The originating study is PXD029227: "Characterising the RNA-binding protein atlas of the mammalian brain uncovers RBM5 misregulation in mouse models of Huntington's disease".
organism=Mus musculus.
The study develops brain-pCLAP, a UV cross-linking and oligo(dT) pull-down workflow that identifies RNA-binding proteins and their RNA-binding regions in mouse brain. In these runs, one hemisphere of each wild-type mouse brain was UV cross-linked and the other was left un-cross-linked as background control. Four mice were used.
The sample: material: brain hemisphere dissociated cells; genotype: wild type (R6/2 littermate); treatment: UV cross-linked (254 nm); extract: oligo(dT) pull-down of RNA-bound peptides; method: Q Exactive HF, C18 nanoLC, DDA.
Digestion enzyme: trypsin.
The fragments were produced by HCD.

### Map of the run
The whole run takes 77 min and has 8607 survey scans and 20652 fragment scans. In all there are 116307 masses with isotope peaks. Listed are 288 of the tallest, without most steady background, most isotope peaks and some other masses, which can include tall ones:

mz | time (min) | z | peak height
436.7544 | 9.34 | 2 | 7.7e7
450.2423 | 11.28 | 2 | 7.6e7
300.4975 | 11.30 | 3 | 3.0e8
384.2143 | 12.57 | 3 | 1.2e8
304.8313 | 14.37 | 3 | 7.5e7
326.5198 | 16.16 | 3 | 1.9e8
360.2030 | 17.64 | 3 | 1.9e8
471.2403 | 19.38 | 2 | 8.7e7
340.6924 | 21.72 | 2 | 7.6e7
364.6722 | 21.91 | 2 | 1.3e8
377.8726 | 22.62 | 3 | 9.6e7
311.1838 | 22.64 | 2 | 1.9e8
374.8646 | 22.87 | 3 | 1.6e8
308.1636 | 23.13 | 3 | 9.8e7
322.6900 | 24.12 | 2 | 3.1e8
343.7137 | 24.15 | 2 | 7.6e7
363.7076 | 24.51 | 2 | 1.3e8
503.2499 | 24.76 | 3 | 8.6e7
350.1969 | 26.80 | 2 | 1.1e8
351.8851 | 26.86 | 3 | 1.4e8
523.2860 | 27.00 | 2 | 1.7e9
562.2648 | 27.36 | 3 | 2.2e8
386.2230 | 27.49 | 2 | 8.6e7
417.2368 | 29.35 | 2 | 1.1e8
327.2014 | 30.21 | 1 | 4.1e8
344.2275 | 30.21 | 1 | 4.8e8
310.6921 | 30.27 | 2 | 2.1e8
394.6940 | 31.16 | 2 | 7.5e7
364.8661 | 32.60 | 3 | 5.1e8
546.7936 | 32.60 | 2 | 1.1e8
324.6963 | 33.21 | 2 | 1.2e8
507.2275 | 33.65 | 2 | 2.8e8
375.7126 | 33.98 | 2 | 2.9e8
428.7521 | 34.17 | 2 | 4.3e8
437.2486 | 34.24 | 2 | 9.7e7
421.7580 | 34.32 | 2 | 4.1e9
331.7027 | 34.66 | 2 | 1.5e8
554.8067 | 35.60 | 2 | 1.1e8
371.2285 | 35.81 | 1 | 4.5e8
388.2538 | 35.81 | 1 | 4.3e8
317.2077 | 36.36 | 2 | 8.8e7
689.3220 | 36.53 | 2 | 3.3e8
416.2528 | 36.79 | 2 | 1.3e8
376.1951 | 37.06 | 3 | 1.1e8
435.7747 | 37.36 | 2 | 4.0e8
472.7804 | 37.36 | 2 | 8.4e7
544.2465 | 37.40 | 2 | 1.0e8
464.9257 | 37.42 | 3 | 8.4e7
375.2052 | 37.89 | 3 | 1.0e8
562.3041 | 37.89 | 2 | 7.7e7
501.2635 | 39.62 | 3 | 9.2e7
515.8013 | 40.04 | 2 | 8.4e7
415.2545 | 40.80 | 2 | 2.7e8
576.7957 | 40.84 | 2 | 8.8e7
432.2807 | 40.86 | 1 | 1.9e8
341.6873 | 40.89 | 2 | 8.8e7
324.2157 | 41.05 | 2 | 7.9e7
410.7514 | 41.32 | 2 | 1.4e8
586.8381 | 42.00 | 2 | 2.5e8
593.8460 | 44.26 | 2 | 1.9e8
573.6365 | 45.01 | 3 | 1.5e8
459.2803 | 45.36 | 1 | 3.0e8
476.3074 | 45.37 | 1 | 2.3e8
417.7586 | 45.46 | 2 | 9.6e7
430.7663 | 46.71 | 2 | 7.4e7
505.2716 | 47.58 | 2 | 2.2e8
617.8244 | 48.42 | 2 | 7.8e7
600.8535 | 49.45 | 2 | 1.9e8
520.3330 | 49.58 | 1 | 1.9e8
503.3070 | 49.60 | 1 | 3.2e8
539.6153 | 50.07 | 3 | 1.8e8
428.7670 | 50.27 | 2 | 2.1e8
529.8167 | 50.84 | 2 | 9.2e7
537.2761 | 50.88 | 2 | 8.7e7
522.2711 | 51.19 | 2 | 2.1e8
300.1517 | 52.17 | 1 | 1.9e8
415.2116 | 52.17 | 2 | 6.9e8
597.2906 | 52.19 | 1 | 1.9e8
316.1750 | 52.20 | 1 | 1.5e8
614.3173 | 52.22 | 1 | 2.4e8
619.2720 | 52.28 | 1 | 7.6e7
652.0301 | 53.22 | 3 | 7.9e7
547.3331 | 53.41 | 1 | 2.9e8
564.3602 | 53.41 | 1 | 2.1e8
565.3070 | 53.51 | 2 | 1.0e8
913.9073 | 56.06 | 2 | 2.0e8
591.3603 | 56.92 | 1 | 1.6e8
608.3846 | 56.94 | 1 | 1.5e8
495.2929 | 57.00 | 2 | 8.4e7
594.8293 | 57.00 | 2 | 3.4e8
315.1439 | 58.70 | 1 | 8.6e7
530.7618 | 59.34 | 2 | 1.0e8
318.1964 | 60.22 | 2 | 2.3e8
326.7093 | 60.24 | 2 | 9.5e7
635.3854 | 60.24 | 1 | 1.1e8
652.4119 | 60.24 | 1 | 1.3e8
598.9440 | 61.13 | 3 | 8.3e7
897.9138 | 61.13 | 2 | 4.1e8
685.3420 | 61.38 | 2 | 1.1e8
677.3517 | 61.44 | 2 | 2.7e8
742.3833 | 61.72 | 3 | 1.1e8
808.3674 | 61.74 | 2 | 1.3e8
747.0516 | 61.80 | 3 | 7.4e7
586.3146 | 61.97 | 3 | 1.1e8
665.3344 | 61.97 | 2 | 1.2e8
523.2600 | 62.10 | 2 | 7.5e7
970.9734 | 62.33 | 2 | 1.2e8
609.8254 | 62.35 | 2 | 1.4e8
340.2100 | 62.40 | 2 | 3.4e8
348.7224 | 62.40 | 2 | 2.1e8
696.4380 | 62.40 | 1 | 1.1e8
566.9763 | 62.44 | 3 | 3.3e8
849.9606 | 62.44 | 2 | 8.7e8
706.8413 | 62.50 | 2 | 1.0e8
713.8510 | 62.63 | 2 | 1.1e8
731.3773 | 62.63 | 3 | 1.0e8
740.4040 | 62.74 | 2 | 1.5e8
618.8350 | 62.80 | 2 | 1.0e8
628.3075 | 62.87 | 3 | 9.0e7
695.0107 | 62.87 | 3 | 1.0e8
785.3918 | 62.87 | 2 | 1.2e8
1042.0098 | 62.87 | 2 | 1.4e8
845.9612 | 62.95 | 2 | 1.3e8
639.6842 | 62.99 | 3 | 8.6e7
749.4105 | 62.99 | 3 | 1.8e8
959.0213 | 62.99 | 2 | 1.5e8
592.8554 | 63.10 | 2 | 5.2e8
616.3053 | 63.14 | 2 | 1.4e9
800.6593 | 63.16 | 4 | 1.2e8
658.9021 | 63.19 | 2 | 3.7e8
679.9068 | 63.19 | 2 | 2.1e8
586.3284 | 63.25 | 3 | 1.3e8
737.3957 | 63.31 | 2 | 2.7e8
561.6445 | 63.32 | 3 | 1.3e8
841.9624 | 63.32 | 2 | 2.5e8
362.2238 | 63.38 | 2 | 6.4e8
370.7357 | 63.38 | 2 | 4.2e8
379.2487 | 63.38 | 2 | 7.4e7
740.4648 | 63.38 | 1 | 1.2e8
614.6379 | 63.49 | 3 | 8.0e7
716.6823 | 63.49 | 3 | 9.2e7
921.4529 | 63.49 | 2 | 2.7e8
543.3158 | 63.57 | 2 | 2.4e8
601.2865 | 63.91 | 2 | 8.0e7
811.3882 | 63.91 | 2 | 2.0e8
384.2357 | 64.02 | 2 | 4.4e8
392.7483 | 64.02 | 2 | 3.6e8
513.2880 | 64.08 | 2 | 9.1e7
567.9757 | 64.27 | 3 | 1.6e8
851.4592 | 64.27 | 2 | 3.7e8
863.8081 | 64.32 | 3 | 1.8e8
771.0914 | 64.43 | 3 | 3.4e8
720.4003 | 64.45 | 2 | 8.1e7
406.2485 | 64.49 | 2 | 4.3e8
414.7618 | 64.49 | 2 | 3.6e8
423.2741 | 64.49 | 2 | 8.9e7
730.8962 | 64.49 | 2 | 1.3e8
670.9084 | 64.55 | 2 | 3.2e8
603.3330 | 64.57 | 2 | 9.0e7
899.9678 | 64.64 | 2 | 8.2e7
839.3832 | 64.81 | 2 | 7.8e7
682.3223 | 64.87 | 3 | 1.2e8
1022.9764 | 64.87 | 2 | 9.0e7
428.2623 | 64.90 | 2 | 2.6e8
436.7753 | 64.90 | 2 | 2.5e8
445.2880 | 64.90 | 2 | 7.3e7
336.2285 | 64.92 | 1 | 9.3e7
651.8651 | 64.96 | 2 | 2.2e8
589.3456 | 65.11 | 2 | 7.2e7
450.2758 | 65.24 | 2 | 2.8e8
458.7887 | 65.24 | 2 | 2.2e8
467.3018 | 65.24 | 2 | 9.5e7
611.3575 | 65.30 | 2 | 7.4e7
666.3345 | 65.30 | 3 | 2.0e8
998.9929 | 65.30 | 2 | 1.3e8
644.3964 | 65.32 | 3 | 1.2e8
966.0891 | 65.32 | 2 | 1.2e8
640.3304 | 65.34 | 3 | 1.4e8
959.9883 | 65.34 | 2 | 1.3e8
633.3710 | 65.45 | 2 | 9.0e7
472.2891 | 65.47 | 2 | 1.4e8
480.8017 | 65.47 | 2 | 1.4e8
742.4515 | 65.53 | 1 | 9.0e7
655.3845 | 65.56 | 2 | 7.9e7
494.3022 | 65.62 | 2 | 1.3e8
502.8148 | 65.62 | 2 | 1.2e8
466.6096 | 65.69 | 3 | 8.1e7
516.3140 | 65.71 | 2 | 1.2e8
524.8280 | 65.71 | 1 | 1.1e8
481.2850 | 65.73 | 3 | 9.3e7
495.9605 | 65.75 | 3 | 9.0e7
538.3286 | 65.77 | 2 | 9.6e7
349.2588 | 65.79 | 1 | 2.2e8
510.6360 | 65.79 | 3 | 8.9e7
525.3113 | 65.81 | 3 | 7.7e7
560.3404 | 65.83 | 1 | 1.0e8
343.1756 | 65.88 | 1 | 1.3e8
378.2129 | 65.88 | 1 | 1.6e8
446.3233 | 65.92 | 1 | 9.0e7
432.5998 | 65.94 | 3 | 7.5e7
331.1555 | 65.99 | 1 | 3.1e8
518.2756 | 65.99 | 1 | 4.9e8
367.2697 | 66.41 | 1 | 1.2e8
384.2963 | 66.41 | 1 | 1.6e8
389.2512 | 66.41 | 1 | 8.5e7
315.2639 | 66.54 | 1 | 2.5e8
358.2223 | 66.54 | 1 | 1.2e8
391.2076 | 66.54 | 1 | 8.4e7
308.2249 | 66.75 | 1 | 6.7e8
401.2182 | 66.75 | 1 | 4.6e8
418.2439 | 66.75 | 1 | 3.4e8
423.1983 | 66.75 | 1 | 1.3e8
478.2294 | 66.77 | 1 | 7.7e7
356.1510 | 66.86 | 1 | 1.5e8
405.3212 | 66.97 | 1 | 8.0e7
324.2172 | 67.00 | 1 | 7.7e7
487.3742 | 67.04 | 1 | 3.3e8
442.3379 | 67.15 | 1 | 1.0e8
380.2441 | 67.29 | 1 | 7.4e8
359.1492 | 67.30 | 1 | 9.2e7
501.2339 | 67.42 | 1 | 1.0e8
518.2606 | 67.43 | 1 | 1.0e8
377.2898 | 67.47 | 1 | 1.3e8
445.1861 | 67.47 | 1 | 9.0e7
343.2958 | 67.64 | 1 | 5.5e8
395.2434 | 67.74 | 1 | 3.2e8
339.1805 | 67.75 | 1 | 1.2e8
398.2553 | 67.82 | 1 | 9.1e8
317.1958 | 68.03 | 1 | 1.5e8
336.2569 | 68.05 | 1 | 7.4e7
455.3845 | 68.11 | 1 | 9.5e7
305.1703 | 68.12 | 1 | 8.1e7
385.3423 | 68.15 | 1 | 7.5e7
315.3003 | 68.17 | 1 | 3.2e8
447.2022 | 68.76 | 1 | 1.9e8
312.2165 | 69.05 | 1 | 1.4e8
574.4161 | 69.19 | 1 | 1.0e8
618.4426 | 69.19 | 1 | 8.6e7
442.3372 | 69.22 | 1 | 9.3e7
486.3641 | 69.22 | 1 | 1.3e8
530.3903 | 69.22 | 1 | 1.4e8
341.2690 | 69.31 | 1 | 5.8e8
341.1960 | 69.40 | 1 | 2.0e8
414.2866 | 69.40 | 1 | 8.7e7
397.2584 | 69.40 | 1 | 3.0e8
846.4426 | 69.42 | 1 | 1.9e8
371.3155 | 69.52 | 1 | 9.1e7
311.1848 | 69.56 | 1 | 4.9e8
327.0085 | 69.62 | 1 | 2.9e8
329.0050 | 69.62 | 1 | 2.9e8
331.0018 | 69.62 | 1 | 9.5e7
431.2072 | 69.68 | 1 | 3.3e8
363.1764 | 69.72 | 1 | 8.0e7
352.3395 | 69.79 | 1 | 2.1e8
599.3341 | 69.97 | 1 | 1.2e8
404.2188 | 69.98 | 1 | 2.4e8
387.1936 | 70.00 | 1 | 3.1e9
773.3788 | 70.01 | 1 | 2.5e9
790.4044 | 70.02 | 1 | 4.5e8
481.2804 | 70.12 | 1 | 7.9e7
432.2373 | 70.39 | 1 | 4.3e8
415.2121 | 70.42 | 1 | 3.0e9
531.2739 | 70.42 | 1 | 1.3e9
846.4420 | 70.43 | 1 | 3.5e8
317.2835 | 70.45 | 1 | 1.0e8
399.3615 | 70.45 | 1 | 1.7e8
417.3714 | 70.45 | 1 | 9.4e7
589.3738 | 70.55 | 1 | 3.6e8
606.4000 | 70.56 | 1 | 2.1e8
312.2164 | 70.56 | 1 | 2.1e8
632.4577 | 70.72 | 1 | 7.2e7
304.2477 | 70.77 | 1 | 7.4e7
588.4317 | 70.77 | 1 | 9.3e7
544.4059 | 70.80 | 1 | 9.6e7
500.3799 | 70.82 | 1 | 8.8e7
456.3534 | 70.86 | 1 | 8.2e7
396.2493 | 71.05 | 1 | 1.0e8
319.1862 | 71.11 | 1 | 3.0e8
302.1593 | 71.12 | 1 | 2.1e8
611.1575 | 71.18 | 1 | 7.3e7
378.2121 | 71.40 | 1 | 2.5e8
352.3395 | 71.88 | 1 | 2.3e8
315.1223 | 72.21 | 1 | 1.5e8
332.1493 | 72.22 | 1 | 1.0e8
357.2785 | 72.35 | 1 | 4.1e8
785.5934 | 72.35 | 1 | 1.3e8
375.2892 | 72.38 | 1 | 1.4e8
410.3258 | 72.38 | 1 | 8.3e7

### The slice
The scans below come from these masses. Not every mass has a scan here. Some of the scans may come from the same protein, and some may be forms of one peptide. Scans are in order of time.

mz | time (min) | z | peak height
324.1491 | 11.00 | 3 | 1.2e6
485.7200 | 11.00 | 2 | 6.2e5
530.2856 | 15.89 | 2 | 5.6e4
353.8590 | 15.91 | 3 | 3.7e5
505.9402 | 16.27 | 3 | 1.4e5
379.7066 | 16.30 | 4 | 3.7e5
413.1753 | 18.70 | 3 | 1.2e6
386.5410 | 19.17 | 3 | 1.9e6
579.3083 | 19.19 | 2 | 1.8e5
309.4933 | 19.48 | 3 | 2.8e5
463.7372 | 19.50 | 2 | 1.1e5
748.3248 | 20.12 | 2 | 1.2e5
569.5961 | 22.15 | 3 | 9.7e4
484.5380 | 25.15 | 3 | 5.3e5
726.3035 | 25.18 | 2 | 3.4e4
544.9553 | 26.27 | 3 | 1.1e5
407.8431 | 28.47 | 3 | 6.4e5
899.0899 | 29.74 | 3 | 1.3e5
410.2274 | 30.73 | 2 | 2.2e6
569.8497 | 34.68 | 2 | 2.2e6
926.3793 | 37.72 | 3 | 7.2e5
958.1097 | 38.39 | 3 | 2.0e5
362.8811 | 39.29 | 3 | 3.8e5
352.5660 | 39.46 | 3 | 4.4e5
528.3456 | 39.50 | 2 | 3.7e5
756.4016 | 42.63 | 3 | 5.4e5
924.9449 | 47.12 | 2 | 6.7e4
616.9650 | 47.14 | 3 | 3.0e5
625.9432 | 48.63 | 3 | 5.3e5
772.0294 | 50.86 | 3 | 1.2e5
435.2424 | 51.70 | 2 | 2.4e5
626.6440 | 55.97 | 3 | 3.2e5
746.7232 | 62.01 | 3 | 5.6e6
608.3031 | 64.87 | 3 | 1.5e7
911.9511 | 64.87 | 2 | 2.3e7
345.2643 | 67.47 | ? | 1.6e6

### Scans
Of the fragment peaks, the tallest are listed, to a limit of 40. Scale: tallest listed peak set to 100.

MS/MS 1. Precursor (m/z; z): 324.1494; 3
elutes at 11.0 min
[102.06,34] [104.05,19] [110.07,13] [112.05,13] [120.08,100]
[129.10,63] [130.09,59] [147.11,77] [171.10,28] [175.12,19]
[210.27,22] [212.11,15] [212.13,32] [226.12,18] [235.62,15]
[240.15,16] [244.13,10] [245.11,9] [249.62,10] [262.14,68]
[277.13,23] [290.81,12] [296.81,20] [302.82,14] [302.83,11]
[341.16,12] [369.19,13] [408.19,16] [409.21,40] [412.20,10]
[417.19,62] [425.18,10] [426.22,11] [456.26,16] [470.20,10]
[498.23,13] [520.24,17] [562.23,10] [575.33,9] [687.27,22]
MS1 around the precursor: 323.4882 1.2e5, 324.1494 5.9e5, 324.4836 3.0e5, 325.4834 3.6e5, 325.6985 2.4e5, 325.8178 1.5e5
Call: M[Oxidation]REEFDK, almost certain
From: Cleavage and polyadenylation specificity factor subunit 5 (Nudt21, Q9CQF3)
Fragment matches: immonium F at 120.08; y1 at 147.11; y2 at 262.14; y1-H2O at 129.10; y1-NH3 at 130.09; y3 at 409.21; immonium E at 102.06; immonium M at 104.05; y4-H2O at 520.24; b2-CH4SO at 240.15; parent-CH4SO³⁺ at 302.82; b4-CH4SO at 498.23; b3-CH4SO at 369.19; b4 at 562.23; y2-H2O at 244.13; y6²⁺ at 412.20; y2-NH3 at 245.11

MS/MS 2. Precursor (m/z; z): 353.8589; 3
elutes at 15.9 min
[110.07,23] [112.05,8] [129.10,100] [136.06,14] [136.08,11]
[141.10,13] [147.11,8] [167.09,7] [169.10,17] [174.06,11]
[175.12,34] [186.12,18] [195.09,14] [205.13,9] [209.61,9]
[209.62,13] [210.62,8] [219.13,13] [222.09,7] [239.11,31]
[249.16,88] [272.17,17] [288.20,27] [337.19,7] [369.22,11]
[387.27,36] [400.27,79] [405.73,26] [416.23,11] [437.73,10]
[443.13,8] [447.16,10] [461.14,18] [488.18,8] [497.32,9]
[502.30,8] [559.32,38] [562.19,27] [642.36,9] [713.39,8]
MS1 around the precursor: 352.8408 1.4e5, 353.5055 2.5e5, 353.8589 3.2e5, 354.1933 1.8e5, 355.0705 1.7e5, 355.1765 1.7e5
Call: GKPAM[Oxidation]GDVLR, almost certain
From: FMR1-interacting protein NUFIP2 (Nufip2, Q5F2E7)
Fragment matches: y5 at 559.32; y3 at 387.27; y1 at 175.12; y2 at 288.20; y8-CH4SO²⁺ at 405.73; b2 at 186.12; b2-NH3 at 169.10; y8²⁺ at 437.73; y6-CH4SO at 642.36; y7-CH4SO at 713.39; internal PAM[Oxidation]GD at 488.18; y4 at 502.30; b4-NH3 at 337.19

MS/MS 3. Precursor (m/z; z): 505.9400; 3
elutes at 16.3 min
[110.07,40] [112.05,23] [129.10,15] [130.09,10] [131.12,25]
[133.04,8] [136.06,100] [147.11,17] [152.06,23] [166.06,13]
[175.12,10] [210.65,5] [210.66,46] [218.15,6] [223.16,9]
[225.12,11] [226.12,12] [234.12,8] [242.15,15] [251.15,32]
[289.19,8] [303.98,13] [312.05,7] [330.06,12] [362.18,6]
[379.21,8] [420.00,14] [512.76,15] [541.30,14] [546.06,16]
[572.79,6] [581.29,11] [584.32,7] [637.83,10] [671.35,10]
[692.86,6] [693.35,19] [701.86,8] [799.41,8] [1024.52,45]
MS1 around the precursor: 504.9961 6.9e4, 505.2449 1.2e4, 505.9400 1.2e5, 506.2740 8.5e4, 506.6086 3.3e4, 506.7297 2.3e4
Call: LQLHPQQSSAHAAK, almost certain
From: Zinc finger CCCH domain-containing protein 14 (Zc3h14, Q8BJ05)
Fragment matches: y10 at 1024.52; immonium H at 110.07; y13-NH3²⁺ at 693.35; y1 at 147.11; y1-H2O at 129.10; y10²⁺ at 512.76; b2 at 242.15; y11²⁺ at 581.29; b2-NH3 at 225.12; y7 at 671.35; y12²⁺ at 637.83; y1-NH3 at 130.09; y13²⁺ at 701.86; internal QLH at 379.21; y8 at 799.41; y3 at 289.19; y6 at 584.32; y13-H2O²⁺ at 692.86; y2 at 218.15

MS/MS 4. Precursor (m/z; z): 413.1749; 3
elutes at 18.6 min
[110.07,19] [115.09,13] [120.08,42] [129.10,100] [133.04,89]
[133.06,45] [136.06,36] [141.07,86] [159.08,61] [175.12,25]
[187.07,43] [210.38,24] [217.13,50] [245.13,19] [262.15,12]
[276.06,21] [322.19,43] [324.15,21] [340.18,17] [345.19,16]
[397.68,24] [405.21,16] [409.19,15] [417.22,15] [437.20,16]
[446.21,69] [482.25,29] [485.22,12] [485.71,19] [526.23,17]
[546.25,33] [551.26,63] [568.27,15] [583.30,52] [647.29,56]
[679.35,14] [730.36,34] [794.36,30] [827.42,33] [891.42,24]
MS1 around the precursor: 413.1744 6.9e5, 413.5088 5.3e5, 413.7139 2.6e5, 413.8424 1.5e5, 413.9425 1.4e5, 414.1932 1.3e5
Call: ADC[Carbamidomethyl]PFTHM[Oxidation]SR, almost certain
From: Zinc finger CCCH domain-containing protein 14 (Zc3h14, Q8BJ05)
Fragment matches: immonium C(cam) at 133.04; y7²⁺ at 446.21; a2 at 159.08; y5 at 647.29; y5-CH4SO at 583.30; b2 at 187.07; immonium F at 120.08; y6-CH4SO at 730.36; y7-CH4SO at 827.42; y4 at 546.25; y6 at 794.36; y4-CH4SO at 482.25; y1 at 175.12; y7 at 891.42; y6²⁺ at 397.68; y5²⁺ at 324.15; immonium H at 110.07; y8²⁺ at 526.23; y3-CH4SO at 345.19; y7-H2O²⁺ at 437.20; y3 at 409.19; y2 at 262.15

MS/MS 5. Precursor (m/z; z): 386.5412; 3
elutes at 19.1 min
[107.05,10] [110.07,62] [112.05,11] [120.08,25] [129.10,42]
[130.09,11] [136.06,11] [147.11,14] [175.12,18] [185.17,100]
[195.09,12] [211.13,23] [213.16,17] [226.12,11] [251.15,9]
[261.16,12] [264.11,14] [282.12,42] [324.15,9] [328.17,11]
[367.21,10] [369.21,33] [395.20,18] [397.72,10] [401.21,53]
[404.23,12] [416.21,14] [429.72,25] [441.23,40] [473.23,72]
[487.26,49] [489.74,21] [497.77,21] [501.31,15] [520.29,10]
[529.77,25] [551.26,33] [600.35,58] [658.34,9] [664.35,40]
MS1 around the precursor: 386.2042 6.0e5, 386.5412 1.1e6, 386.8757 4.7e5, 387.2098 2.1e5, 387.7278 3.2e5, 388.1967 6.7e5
Call: VLSGHLM[Oxidation]QTR, almost certain
From: Zinc finger CCCH domain-containing protein 14 (Zc3h14, Q8BJ05)
Fragment matches: a2 at 185.17; y8²⁺ at 473.23; immonium H at 110.07; y5-CH4SO at 600.35; y6²⁺ at 401.21; y4-CH4SO at 487.26; internal SGH at 282.12; y5 at 664.35; y8-CH4SO²⁺ at 441.23; y4 at 551.26; y6-CH4SO²⁺ at 369.21; y9²⁺ at 529.77; y7²⁺ at 429.72; y9-CH4SO²⁺ at 497.77; internal LSGH at 395.20; y1 at 175.12; b2 at 213.16; internal SGH-H2O at 264.11; y3 at 404.23; internal GH at 195.09; y7-CH4SO²⁺ at 397.72; internal HL at 251.15

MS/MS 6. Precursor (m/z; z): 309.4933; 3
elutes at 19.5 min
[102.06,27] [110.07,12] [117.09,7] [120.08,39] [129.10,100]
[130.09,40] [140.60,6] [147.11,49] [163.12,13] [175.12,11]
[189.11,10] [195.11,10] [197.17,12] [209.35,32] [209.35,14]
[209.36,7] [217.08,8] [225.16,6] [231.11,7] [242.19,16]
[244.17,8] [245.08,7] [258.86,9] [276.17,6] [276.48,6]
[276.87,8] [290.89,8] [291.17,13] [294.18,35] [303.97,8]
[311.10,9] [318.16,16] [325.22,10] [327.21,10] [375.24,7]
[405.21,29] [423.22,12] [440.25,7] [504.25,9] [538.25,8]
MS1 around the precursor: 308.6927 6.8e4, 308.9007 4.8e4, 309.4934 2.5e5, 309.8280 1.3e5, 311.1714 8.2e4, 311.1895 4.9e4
Call: KIM[Oxidation]DEFK, almost certain
From: Vigilin (Hdlbp, Q8VDJ3)
Fragment matches: y1-H2O at 129.10; y1 at 147.11; y1-NH3 at 130.09; immonium F at 120.08; y2 at 294.18; y3-H2O at 405.21; immonium E at 102.06; b2 at 242.19; y3 at 423.22; b3-CH4SO at 325.22; b3²⁺ at 195.11; b4 at 504.25; y4 at 538.25; b4-CH4SO at 440.25; b2-NH3 at 225.16; y2-H2O at 276.17

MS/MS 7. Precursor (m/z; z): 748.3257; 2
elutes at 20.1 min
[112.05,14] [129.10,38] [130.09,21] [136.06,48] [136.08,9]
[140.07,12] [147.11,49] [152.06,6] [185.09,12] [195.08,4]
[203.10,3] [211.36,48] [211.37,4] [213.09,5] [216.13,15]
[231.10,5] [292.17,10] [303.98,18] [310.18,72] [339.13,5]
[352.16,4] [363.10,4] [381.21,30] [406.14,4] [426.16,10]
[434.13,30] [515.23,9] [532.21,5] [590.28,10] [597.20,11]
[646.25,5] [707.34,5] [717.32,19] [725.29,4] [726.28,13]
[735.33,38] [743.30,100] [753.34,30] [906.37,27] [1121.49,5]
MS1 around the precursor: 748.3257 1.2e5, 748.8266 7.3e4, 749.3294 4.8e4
Call: ETGSSKYPNC[Trioxidation]AYK, highly likely
From: Ribonuclease pancreatic (RNASE1, P61823, Bos taurus), a common contaminant
Fragment matches: y6 at 743.30; y2 at 310.18; y1 at 147.11; y1-H2O at 129.10; b7-H2O at 735.33; b7 at 753.34; internal PNC[Trioxidation]A at 434.13; y3 at 381.21; y7 at 906.37; y1-NH3 at 130.09; internal SK at 216.13; y6-NH3 at 726.28; internal PNC[Trioxidation]AY at 597.20; b6 at 590.28; y2-H2O at 292.17; immonium Y at 136.08; y4 at 532.21; y5 at 646.25; b2 at 231.10; b2-H2O at 213.09; y9 at 1121.49; internal PNC[Trioxidation] at 363.10; a2 at 203.10

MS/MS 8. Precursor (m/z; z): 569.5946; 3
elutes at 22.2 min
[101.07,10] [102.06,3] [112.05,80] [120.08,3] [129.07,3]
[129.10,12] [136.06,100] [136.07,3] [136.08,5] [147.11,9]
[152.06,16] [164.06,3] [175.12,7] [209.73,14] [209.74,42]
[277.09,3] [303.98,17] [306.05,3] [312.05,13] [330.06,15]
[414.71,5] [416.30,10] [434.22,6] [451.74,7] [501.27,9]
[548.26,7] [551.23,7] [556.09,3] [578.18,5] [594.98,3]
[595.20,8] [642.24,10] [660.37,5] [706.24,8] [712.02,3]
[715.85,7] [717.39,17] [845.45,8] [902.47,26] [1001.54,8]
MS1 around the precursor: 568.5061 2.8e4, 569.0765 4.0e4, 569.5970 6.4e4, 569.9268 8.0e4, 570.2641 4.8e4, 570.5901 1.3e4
Call: M[Oxidation]EDDAQVGQGEDLRK, almost certain
From: Hdc homolog, cell cycle regulator (Heca, Q3V1N5)
Fragment matches: y8 at 902.47; y6 at 717.39; y1-H2O at 129.10; y3 at 416.30; immonium Q at 101.07; b6-CH4SO at 642.24; y1 at 147.11; y9²⁺ at 501.27; y7 at 845.45; b6 at 706.24; y9 at 1001.54; y8²⁺ at 451.74; y13²⁺ at 715.85; parent-CH4SO³⁺ at 548.26; y7-NH3²⁺ at 414.71; y5 at 660.37; b5 at 578.18; immonium E at 102.06; b2 at 277.09

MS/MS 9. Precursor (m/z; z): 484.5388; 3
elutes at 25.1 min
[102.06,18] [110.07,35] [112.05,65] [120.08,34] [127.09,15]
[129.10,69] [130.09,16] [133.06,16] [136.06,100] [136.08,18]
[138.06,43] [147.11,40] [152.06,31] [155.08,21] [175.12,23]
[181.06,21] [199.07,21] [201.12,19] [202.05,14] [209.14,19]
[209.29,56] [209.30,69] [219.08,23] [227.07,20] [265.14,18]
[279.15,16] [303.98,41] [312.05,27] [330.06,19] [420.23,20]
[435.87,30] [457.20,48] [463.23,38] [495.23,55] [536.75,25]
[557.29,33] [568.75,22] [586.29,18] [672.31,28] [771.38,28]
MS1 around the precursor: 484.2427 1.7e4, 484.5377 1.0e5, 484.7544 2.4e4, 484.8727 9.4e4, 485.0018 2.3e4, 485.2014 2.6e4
Call: EDAM[Oxidation]AM[Oxidation]VDHC[Carbamidomethyl]LK, almost certain
From: Matrin-3 (Matr3, Q8K310)
Fragment matches: y1-H2O at 129.10; y8²⁺ at 495.23; y1 at 147.11; y8-CH4SO²⁺ at 463.23; immonium H at 110.07; y4 at 557.29; y5 at 672.31; y6 at 771.38; y9-CH4SO²⁺ at 536.75; y9²⁺ at 568.75; y3 at 420.23; b2-H2O at 227.07; a1 at 102.06; y4²⁺ at 279.15; y1-NH3 at 130.09

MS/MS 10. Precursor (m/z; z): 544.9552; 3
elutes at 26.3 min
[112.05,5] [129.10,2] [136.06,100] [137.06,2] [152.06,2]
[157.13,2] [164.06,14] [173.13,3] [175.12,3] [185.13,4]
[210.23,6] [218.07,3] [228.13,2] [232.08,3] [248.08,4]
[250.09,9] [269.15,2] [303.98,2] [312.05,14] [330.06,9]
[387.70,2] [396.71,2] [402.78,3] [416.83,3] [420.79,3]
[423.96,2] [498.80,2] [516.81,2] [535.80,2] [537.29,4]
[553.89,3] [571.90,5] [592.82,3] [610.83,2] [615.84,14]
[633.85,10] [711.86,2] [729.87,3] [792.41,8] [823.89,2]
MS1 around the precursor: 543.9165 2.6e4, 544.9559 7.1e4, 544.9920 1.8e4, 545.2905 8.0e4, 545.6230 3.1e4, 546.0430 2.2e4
Call: IAVQGAEATPGTPGHAR, highly likely
From: Microtubule-associated serine/threonine-protein kinase 3 (Mast3, Q3U214)
Fragment matches: y8 at 792.41; y5 at 537.29; b2 at 185.13; b16²⁺ at 729.87; y1 at 175.12; y8²⁺ at 396.71; a2 at 157.13; y5²⁺ at 269.15; y8-H2O²⁺ at 387.70

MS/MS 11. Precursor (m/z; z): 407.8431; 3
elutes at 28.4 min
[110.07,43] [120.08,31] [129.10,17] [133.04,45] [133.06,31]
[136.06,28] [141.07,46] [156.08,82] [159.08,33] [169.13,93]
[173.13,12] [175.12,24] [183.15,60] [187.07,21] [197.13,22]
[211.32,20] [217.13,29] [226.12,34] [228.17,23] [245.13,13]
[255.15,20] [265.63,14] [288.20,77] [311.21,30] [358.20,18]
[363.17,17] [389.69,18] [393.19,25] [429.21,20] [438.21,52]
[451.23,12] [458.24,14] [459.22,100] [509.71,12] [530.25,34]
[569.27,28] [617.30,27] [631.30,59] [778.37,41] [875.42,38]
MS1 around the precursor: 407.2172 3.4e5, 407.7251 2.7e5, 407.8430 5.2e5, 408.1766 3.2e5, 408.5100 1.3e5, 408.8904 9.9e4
Against scan 4, the neutral mass is about 16.00 Da lighter. Recurring here: that scan's b2 and y1. Moved by the same mass, divided by the ion's charge: that scan's y3 to 393.19, y4 to 530.25, y5 to 631.30, y6 to 778.37, y6²⁺ to 389.69.
Call: ADC[Carbamidomethyl]PFTHMSR, almost certain
From: Zinc finger CCCH domain-containing protein 14 (Zc3h14, Q8BJ05)
Fragment matches: y5 at 631.30; y7²⁺ at 438.21; immonium C(cam) at 133.04; immonium H at 110.07; y6 at 778.37; y7 at 875.42; y4 at 530.25; a2 at 159.08; immonium F at 120.08; y3 at 393.19; y1 at 175.12; b2 at 187.07; y7-H2O²⁺ at 429.21; y6²⁺ at 389.69; y4²⁺ at 265.63; y8-NH3²⁺ at 509.71

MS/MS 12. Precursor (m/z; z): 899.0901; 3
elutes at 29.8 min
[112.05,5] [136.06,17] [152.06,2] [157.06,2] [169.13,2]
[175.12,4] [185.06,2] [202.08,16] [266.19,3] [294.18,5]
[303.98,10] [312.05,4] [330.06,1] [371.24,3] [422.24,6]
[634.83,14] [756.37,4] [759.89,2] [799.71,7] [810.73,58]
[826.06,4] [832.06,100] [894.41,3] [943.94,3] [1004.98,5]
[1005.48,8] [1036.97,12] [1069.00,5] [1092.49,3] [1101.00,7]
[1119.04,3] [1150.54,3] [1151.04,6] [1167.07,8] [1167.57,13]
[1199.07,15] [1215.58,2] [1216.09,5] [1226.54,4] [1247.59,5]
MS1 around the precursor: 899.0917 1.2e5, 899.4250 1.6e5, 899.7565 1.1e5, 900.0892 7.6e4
Call: SNPPVQGEVM[Oxidation]EGADNQGAGEQGRPVR, highly likely
From: Y-box-binding protein 1 (Ybx1, P62960)
Fragment matches: y24³⁺ at 832.06; b2 at 202.08; y23²⁺ at 1199.07; y12²⁺ at 634.83; y23-CH4SO²⁺ 13C at 1167.57; y20²⁺ at 1036.97; y20-CH4SO²⁺ 13C at 1005.48; y23-CH4SO²⁺ at 1167.07; y21²⁺ at 1101.00; y23³⁺ at 799.71; y22²⁺ 13C at 1151.04; internal PPVQ at 422.24; y24²⁺ at 1247.59; y24-CH4SO²⁺ 13C at 1216.09; y20-CH4SO²⁺ at 1004.98; internal PPV at 294.18; y21-CH4SO²⁺ at 1069.00; y1 at 175.12; y15²⁺ at 756.37; y22²⁺ at 1150.54; y17²⁺ at 894.41; y18²⁺ at 943.94; y3 at 371.24; y21-NH3²⁺ at 1092.49; y24-CH4SO²⁺ at 1215.58; b2-NH3 at 185.06

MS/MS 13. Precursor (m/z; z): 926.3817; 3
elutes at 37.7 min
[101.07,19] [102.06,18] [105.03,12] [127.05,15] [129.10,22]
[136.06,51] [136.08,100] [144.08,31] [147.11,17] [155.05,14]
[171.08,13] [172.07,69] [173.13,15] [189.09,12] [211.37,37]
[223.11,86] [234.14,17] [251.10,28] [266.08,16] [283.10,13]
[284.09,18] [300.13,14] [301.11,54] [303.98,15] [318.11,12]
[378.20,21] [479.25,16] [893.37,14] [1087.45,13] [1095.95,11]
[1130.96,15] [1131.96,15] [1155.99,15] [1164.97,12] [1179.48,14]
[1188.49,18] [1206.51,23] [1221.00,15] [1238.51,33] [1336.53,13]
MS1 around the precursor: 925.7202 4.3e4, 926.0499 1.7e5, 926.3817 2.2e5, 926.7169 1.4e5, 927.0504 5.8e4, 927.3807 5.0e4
Call: NGQTNCYQSYSTM[Oxidation]SITDCRETGSSK, highly likely
From: Ribonuclease pancreatic (RNASE1, P61823, Bos taurus), a common contaminant
Fragment matches: immonium Y at 136.08; b2 at 172.07; a2 at 144.08; y1-H2O at 129.10; y4 at 378.20; immonium Q at 101.07; immonium E at 102.06; y2 at 234.14; y1 at 147.11; y5 at 479.25; y20²⁺ at 1131.96; b3 at 300.13; b2-NH3 at 155.05; b3-NH3 at 283.10

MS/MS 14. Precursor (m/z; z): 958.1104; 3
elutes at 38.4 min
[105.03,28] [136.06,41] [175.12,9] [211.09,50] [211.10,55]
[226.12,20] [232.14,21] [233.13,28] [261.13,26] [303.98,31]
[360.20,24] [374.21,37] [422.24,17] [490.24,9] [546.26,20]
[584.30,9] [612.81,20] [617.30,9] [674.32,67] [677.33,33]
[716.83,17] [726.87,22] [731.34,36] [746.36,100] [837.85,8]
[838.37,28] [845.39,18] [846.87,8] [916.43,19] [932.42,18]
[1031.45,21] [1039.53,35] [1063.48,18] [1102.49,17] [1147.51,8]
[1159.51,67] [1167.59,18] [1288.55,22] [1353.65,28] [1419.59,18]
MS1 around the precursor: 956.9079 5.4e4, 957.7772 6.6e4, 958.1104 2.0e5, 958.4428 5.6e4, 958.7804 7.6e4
Call: not identified

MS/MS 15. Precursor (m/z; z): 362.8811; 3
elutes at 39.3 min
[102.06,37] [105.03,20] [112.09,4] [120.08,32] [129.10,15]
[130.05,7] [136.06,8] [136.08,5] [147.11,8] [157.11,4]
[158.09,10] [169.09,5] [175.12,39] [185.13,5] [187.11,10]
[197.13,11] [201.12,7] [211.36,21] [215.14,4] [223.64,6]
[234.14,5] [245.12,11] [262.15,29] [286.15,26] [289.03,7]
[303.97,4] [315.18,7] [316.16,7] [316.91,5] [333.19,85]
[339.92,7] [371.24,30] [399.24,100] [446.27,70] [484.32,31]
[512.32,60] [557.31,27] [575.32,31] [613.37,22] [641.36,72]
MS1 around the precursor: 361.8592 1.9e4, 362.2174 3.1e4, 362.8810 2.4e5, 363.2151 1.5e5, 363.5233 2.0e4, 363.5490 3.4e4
Call: RELLELASR, almost certain
From: Vigilin (Hdlbp, Q8VDJ3)
Fragment matches: b3 at 399.24; y3 at 333.19; b5 at 641.36; y4 at 446.27; b4 at 512.32; y1 at 175.12; immonium E at 102.06; a4 at 484.32; y5 at 575.32; a3 at 371.24; y2 at 262.15; y5-H2O at 557.31; b2 at 286.15; a5 at 613.37; y2-NH3 at 245.12; y1-NH3 at 158.09; y3-NH3 at 316.16; y3-H2O at 315.18; y4²⁺ at 223.64; internal LA at 185.13; immonium R-NH3 at 112.09; y1-H2O at 157.11

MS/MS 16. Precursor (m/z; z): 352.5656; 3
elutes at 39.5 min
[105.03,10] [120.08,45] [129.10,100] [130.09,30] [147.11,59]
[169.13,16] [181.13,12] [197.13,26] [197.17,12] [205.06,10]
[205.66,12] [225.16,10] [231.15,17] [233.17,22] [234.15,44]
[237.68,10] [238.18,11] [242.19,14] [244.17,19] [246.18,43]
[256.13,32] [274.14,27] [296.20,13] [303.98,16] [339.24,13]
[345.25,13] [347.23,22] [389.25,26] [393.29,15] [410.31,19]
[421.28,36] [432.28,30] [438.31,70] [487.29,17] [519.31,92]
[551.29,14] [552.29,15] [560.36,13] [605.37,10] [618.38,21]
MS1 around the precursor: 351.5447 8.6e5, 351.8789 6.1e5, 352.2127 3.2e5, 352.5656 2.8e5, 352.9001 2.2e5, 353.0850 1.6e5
Call: KLPVVSSVVK, almost certain
From: Zinc finger CCCH domain-containing protein 14 (Zc3h14, Q8BJ05)
Fragment matches: y1-H2O at 129.10; y5 at 519.31; b4 at 438.31; y1 at 147.11; y2 at 246.18; b4-NH3 at 421.28; internal VSS-H2O at 256.13; y4 at 432.28; y1-NH3 at 130.09; internal VSS at 274.14; internal PV at 197.13; y6 at 618.38; a4 at 410.31; internal PV-CO at 169.13; b2 at 242.19; y3 at 345.25; b3 at 339.24; internal PVV at 296.20; b2-NH3 at 225.16

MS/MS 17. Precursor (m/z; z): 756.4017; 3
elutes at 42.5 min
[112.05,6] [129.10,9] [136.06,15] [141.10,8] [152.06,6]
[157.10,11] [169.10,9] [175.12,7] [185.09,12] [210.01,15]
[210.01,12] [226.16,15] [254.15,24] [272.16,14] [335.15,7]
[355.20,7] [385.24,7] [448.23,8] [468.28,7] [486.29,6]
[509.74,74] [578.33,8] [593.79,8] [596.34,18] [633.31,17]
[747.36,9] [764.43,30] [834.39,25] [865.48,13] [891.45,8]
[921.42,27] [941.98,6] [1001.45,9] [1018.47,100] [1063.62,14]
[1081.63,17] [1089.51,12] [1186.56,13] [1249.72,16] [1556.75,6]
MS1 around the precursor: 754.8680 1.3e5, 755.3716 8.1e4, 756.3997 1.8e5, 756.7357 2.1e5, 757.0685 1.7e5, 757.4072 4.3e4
Call: ASILTPKPVSSPAPSSNGQLC[Carbamidomethyl]R, almost certain
From: Zinc finger CCCH domain-containing protein 14 (Zc3h14, Q8BJ05)
Fragment matches: y9 at 1018.47; y9²⁺ at 509.74; y8 at 921.42; y7 at 834.39; b3-H2O at 254.15; internal PKPVSS at 596.34; b11 at 1081.63; y5 at 633.31; b13 at 1249.72; internal PK at 226.16; b11-H2O at 1063.62; b3 at 272.16; y11 at 1186.56; internal SP at 185.09; y10 at 1089.51; internal SP-CO at 157.10; internal PA at 169.10; y6 at 747.36; y9-NH3 at 1001.45; internal PA-CO at 141.10; y11²⁺ at 593.79; y17²⁺ at 891.45; y3 at 448.23; b5-H2O at 468.28; y2 at 335.15; y1 at 175.12; b4 at 385.24; y18²⁺ at 941.98; b5 at 486.29; y15 at 1556.75

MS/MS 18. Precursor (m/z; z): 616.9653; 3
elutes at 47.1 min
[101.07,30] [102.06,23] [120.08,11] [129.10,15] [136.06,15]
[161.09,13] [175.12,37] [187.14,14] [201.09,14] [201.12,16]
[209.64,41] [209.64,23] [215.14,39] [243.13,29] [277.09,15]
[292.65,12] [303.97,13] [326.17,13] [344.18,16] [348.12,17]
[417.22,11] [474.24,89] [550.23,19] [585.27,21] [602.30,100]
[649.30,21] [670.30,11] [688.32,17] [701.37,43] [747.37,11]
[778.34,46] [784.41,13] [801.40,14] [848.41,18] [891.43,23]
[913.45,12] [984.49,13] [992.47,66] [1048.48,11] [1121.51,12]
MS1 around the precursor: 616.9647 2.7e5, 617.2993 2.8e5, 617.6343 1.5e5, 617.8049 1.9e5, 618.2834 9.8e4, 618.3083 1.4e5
Call: TSQEELLAEM[Oxidation]VQGQNR, almost certain
From: Zinc finger CCCH domain-containing protein 14 (Zc3h14, Q8BJ05)
Fragment matches: y5 at 602.30; y4 at 474.24; y6 at 701.37; y1 at 175.12; immonium Q at 101.07; immonium E at 102.06; y5-NH3 at 585.27; y7 at 848.41; b6 at 688.32; internal AEM[Oxidation] at 348.12; b7 at 801.40; y9-CH4SO at 984.49; y7-CH4SO at 784.41; a2 at 161.09; y8-CH4SO at 913.45; y3 at 417.22; b6-H2O at 670.30; y9 at 1048.48

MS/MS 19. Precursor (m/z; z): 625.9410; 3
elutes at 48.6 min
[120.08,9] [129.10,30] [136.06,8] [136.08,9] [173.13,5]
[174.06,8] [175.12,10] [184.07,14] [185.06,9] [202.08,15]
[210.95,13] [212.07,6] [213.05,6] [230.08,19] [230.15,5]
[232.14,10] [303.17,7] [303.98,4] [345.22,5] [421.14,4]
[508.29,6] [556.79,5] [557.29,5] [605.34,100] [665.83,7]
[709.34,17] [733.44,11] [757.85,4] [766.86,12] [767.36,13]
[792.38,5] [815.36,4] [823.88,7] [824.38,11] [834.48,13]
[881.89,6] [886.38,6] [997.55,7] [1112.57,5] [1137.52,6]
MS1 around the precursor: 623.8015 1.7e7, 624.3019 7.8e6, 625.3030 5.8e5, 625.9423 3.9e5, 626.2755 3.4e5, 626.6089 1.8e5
Call: NDNDSW[Dioxidation]DYTKPYLGR, highly likely
From: Heterogeneous nuclear ribonucleoprotein L-like (Hnrnpll, Q921F4)
Fragment matches: y5 at 605.34; b2 at 230.08; y11²⁺ at 709.34; a2 at 202.08; y12²⁺ 13C at 767.36; y7 at 834.48; y12²⁺ at 766.86; y6 at 733.44; y13²⁺ 13C at 824.38; y2 at 232.14; y1 at 175.12; immonium Y at 136.08; y8 at 997.55; y5²⁺ at 303.17; y10²⁺ at 665.83; y13²⁺ at 823.88; b2-H2O at 212.07; b2-NH3 at 213.05; y4 at 508.29; y9²⁺ 13C at 557.29; y9²⁺ at 556.79; y3 at 345.22; internal TK at 230.15; y9 at 1112.57; internal DSW[Dioxidation] at 421.14; y12-H2O²⁺ at 757.85; y13-NH3²⁺ at 815.36

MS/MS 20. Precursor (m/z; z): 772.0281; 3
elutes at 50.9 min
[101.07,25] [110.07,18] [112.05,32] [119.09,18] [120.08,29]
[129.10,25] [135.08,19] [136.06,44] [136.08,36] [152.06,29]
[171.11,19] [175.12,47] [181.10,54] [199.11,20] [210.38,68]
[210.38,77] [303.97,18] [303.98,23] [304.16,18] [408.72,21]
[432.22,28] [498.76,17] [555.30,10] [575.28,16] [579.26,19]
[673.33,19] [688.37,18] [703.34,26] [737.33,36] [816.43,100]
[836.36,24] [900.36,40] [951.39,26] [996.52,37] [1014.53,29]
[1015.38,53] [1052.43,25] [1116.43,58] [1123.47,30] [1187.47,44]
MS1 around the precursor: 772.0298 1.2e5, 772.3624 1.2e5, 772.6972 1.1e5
Call: IPSAVGYQPTLATDM[Dioxidation]GTM[Oxidation]QER, highly likely
From: ATP synthase F(1) complex catalytic subunit beta, mitochondrial (Atp5f1b, P56480)
Fragment matches: b8 at 816.43; y9 at 1116.43; internal PT-H2O at 181.10; y8 at 1015.38; y1 at 175.12; y10 at 1187.47; y7 at 900.36; b10-H2O at 996.52; immonium Y at 136.08; y6 at 737.33; y10-CH4SO at 1123.47; b10 at 1014.53; y3 at 432.22; y8-CH4SO at 951.39; immonium Q at 101.07; y9-CH4SO at 1052.43; y7-CH4SO at 836.36; internal PT at 199.11; y4 at 579.26; y6-CH4SO at 673.33; internal AV at 171.11; b7 at 688.37; y2 at 304.16; internal PSAVGY at 575.28

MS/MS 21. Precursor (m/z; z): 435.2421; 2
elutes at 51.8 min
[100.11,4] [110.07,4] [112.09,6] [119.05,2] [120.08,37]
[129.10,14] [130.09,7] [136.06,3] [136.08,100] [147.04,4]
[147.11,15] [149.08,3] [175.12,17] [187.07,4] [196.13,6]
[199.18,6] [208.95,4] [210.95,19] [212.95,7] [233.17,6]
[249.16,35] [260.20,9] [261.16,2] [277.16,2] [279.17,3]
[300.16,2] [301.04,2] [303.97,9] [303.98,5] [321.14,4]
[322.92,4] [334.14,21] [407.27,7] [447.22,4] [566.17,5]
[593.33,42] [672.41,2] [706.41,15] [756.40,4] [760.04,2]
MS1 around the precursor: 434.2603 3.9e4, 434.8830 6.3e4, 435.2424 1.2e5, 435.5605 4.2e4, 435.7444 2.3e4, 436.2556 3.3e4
Call: YLGEFLK, highly likely
From: Hdc homolog, cell cycle regulator (Heca, Q3V1N5)
Fragment matches: immonium Y at 136.08; y5 at 593.33; immonium F at 120.08; a2 at 249.16; internal GEF at 334.14; y6 at 706.41; y1 at 147.11; y1-H2O at 129.10; y2 at 260.20; y1-NH3 at 130.09; y3 at 407.27; internal FL-CO at 233.17; internal GE at 187.07; internal LGEF at 447.22; b2 at 277.16; internal FL at 261.16; internal LGE at 300.16

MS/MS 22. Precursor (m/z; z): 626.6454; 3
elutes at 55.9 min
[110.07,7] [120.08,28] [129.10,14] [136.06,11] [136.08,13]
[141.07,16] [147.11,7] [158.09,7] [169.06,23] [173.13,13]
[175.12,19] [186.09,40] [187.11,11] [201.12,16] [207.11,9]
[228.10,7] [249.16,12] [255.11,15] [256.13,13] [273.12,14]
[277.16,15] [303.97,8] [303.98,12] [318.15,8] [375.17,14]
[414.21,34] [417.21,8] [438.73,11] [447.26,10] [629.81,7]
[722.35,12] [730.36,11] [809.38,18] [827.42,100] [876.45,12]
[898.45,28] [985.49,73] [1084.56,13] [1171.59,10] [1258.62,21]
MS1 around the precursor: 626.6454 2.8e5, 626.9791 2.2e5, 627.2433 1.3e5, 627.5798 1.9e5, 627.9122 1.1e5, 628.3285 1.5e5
Call: ANSFTVSSVSAPSW[Dioxidation]LHR, highly likely
From: Vigilin (Hdlbp, Q8VDJ3)
Fragment matches: y6 at 827.42; y8 at 985.49; b2 at 186.09; y6²⁺ at 414.21; immonium F at 120.08; y7 at 898.45; b2-NH3 at 169.06; y11 at 1258.62; y1 at 175.12; internal TV at 201.12; b3-H2O at 255.11; b3 at 273.12; internal TV-CO at 173.13; internal SAP at 256.13; y9 at 1084.56; internal VS at 187.11; y5 at 730.36; y10 at 1171.59; a2 at 158.09; immonium H at 110.07; y11²⁺ at 629.81

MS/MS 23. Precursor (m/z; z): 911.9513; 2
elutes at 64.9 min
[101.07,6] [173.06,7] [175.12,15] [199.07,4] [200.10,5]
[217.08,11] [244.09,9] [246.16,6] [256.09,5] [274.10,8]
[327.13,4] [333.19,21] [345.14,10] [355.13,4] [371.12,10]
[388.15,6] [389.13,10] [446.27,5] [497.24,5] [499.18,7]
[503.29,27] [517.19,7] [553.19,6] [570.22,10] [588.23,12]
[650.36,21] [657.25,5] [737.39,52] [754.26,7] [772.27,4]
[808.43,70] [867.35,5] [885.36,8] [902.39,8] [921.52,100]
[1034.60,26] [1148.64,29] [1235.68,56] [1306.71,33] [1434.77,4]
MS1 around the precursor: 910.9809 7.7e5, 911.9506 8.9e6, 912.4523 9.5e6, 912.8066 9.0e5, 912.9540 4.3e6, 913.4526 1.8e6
Call: GDTDQASNILASFGLSAR, almost certain
From: Matrin-3 (Matr3, Q8K310)
Fragment matches: y9 at 921.52; y8 at 808.43; y12 at 1235.68; y7 at 737.39; y13 at 1306.71; y11 at 1148.64; y5 at 503.29; y10 at 1034.60; y3 at 333.19; y6 at 650.36; y1 at 175.12; b6 at 588.23; internal DT at 217.08; b6-H2O at 570.22; b4-H2O at 371.12; b4 at 389.13; internal TDQ at 345.14; internal DQ at 244.09; b9-NH3 at 885.36; b3 at 274.10; b9 at 902.39; b5 at 517.19; b5-H2O at 499.18; b2 at 173.06; y2 at 246.16; immonium Q at 101.07; b3-H2O at 256.09; b7-H2O at 657.25; internal QA at 200.10; y4 at 446.27; y14 at 1434.77; internal TDQ-H2O at 327.13; internal DT-H2O at 199.07; b8-NH3 at 772.27

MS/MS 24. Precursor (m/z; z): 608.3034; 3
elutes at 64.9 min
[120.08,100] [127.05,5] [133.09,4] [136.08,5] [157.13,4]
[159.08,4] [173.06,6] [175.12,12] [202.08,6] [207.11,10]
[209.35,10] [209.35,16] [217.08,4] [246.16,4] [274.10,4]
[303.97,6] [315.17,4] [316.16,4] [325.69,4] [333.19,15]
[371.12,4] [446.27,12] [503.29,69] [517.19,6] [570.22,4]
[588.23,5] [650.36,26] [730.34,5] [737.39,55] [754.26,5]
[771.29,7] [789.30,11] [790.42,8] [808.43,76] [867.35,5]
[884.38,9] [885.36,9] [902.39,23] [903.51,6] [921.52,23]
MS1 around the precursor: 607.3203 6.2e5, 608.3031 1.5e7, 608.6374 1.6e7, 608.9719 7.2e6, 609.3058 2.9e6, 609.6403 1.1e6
Same neutral mass as scan 23, at another charge and at about the same time. Recurring here: scan 23's y2, y3, y4, y5, y6, y7, y8 and y9.
Call: GDTDQASNILASFGLSAR, almost certain
From: Matrin-3 (Matr3, Q8K310)
Fragment matches: immonium F at 120.08; y8 at 808.43; y5 at 503.29; y7 at 737.39; y6 at 650.36; y9 at 921.52; b9 at 902.39; y3 at 333.19; y4 at 446.27; y1 at 175.12; b8 at 789.30; b9-NH3 at 885.36; b9-H2O at 884.38; y8-H2O at 790.42; b8-H2O at 771.29; b2 at 173.06; y9-H2O at 903.51; b5 at 517.19; internal SN at 202.08; b6 at 588.23; b3 at 274.10; y2 at 246.16; internal DT at 217.08; y3-NH3 at 316.16; b4-H2O at 371.12; b6-H2O at 570.22; y6²⁺ at 325.69; internal SNI at 315.17; internal AS at 159.08

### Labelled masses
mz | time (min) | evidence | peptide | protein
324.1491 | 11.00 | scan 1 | M[Oxidation]REEFDK | Nudt21
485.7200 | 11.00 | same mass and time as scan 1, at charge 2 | M[Oxidation]REEFDK | Nudt21
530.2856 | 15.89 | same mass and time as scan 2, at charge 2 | GKPAM[Oxidation]GDVLR | Nufip2
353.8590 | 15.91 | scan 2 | GKPAM[Oxidation]GDVLR | Nufip2
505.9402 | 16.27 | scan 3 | LQLHPQQSSAHAAK | Zc3h14
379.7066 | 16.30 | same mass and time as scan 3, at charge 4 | LQLHPQQSSAHAAK | Zc3h14
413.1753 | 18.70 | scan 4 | ADC[Carbamidomethyl]PFTHM[Oxidation]SR | Zc3h14
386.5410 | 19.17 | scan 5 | VLSGHLM[Oxidation]QTR | Zc3h14
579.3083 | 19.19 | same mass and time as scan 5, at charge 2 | VLSGHLM[Oxidation]QTR | Zc3h14
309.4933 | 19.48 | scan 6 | KIM[Oxidation]DEFK | Hdlbp
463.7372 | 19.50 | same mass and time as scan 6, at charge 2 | KIM[Oxidation]DEFK | Hdlbp
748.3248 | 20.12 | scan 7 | ETGSSKYPNC[Trioxidation]AYK | RNASE1 of Bos taurus, a contaminant
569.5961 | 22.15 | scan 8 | M[Oxidation]EDDAQVGQGEDLRK | Heca
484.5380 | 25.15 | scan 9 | EDAM[Oxidation]AM[Oxidation]VDHC[Carbamidomethyl]LK | Matr3
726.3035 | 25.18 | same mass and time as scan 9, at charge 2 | EDAM[Oxidation]AM[Oxidation]VDHC[Carbamidomethyl]LK | Matr3
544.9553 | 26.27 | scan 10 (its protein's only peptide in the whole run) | IAVQGAEATPGTPGHAR | Mast3 (rests on one peptide)
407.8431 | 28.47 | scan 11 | ADC[Carbamidomethyl]PFTHMSR | Zc3h14
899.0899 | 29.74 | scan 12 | SNPPVQGEVM[Oxidation]EGADNQGAGEQGRPVR | Ybx1
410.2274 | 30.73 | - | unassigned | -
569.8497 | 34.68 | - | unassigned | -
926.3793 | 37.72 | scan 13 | NGQTNCYQSYSTM[Oxidation]SITDCRETGSSK | RNASE1 of Bos taurus, a contaminant
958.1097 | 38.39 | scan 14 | unassigned | -
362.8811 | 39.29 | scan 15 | RELLELASR | Hdlbp
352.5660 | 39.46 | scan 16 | KLPVVSSVVK | Zc3h14
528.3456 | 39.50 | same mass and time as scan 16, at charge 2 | KLPVVSSVVK | Zc3h14
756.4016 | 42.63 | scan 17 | ASILTPKPVSSPAPSSNGQLC[Carbamidomethyl]R | Zc3h14
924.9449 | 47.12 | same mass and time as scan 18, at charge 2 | TSQEELLAEM[Oxidation]VQGQNR | Zc3h14
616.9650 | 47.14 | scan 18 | TSQEELLAEM[Oxidation]VQGQNR | Zc3h14
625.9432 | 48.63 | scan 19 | NDNDSW[Dioxidation]DYTKPYLGR | Hnrnpll
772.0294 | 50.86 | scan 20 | IPSAVGYQPTLATDM[Dioxidation]GTM[Oxidation]QER | Atp5f1b
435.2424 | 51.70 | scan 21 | YLGEFLK | Heca
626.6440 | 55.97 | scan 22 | ANSFTVSSVSAPSW[Dioxidation]LHR | Hdlbp
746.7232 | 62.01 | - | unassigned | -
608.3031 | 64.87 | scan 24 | GDTDQASNILASFGLSAR | Matr3
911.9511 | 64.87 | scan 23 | GDTDQASNILASFGLSAR | Matr3
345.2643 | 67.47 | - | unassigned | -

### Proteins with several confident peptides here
- Scans 3, 4, 5, 11, 16, 17 and 18: 6 peptides of Zinc finger CCCH domain-containing protein 14 (Zc3h14, Q8BJ05). These scans cover residues 232-245, 295-304, 389-404, 496-505, 650-659 and 661-682 of its 735 residues.
- Scans 6, 15 and 22: 3 peptides of Vigilin (Hdlbp, Q8VDJ3). These scans cover residues 361-377, 495-503 and 1152-1158 of its 1268 residues.
- Scans 7 and 13: 2 peptides of Ribonuclease pancreatic (RNASE1, P61823, Bos taurus), a common contaminant. These scans cover residues 93-124 of its 150 residues.
- Scans 8 and 21: 2 peptides of Hdc homolog, cell cycle regulator (Heca, Q3V1N5). These scans cover residues 294-300 and 369-383 of its 544 residues.
- Scans 9, 23 and 24: 2 peptides of Matrin-3 (Matr3, Q8K310). These scans cover residues 103-120 and 543-554 of its 846 residues.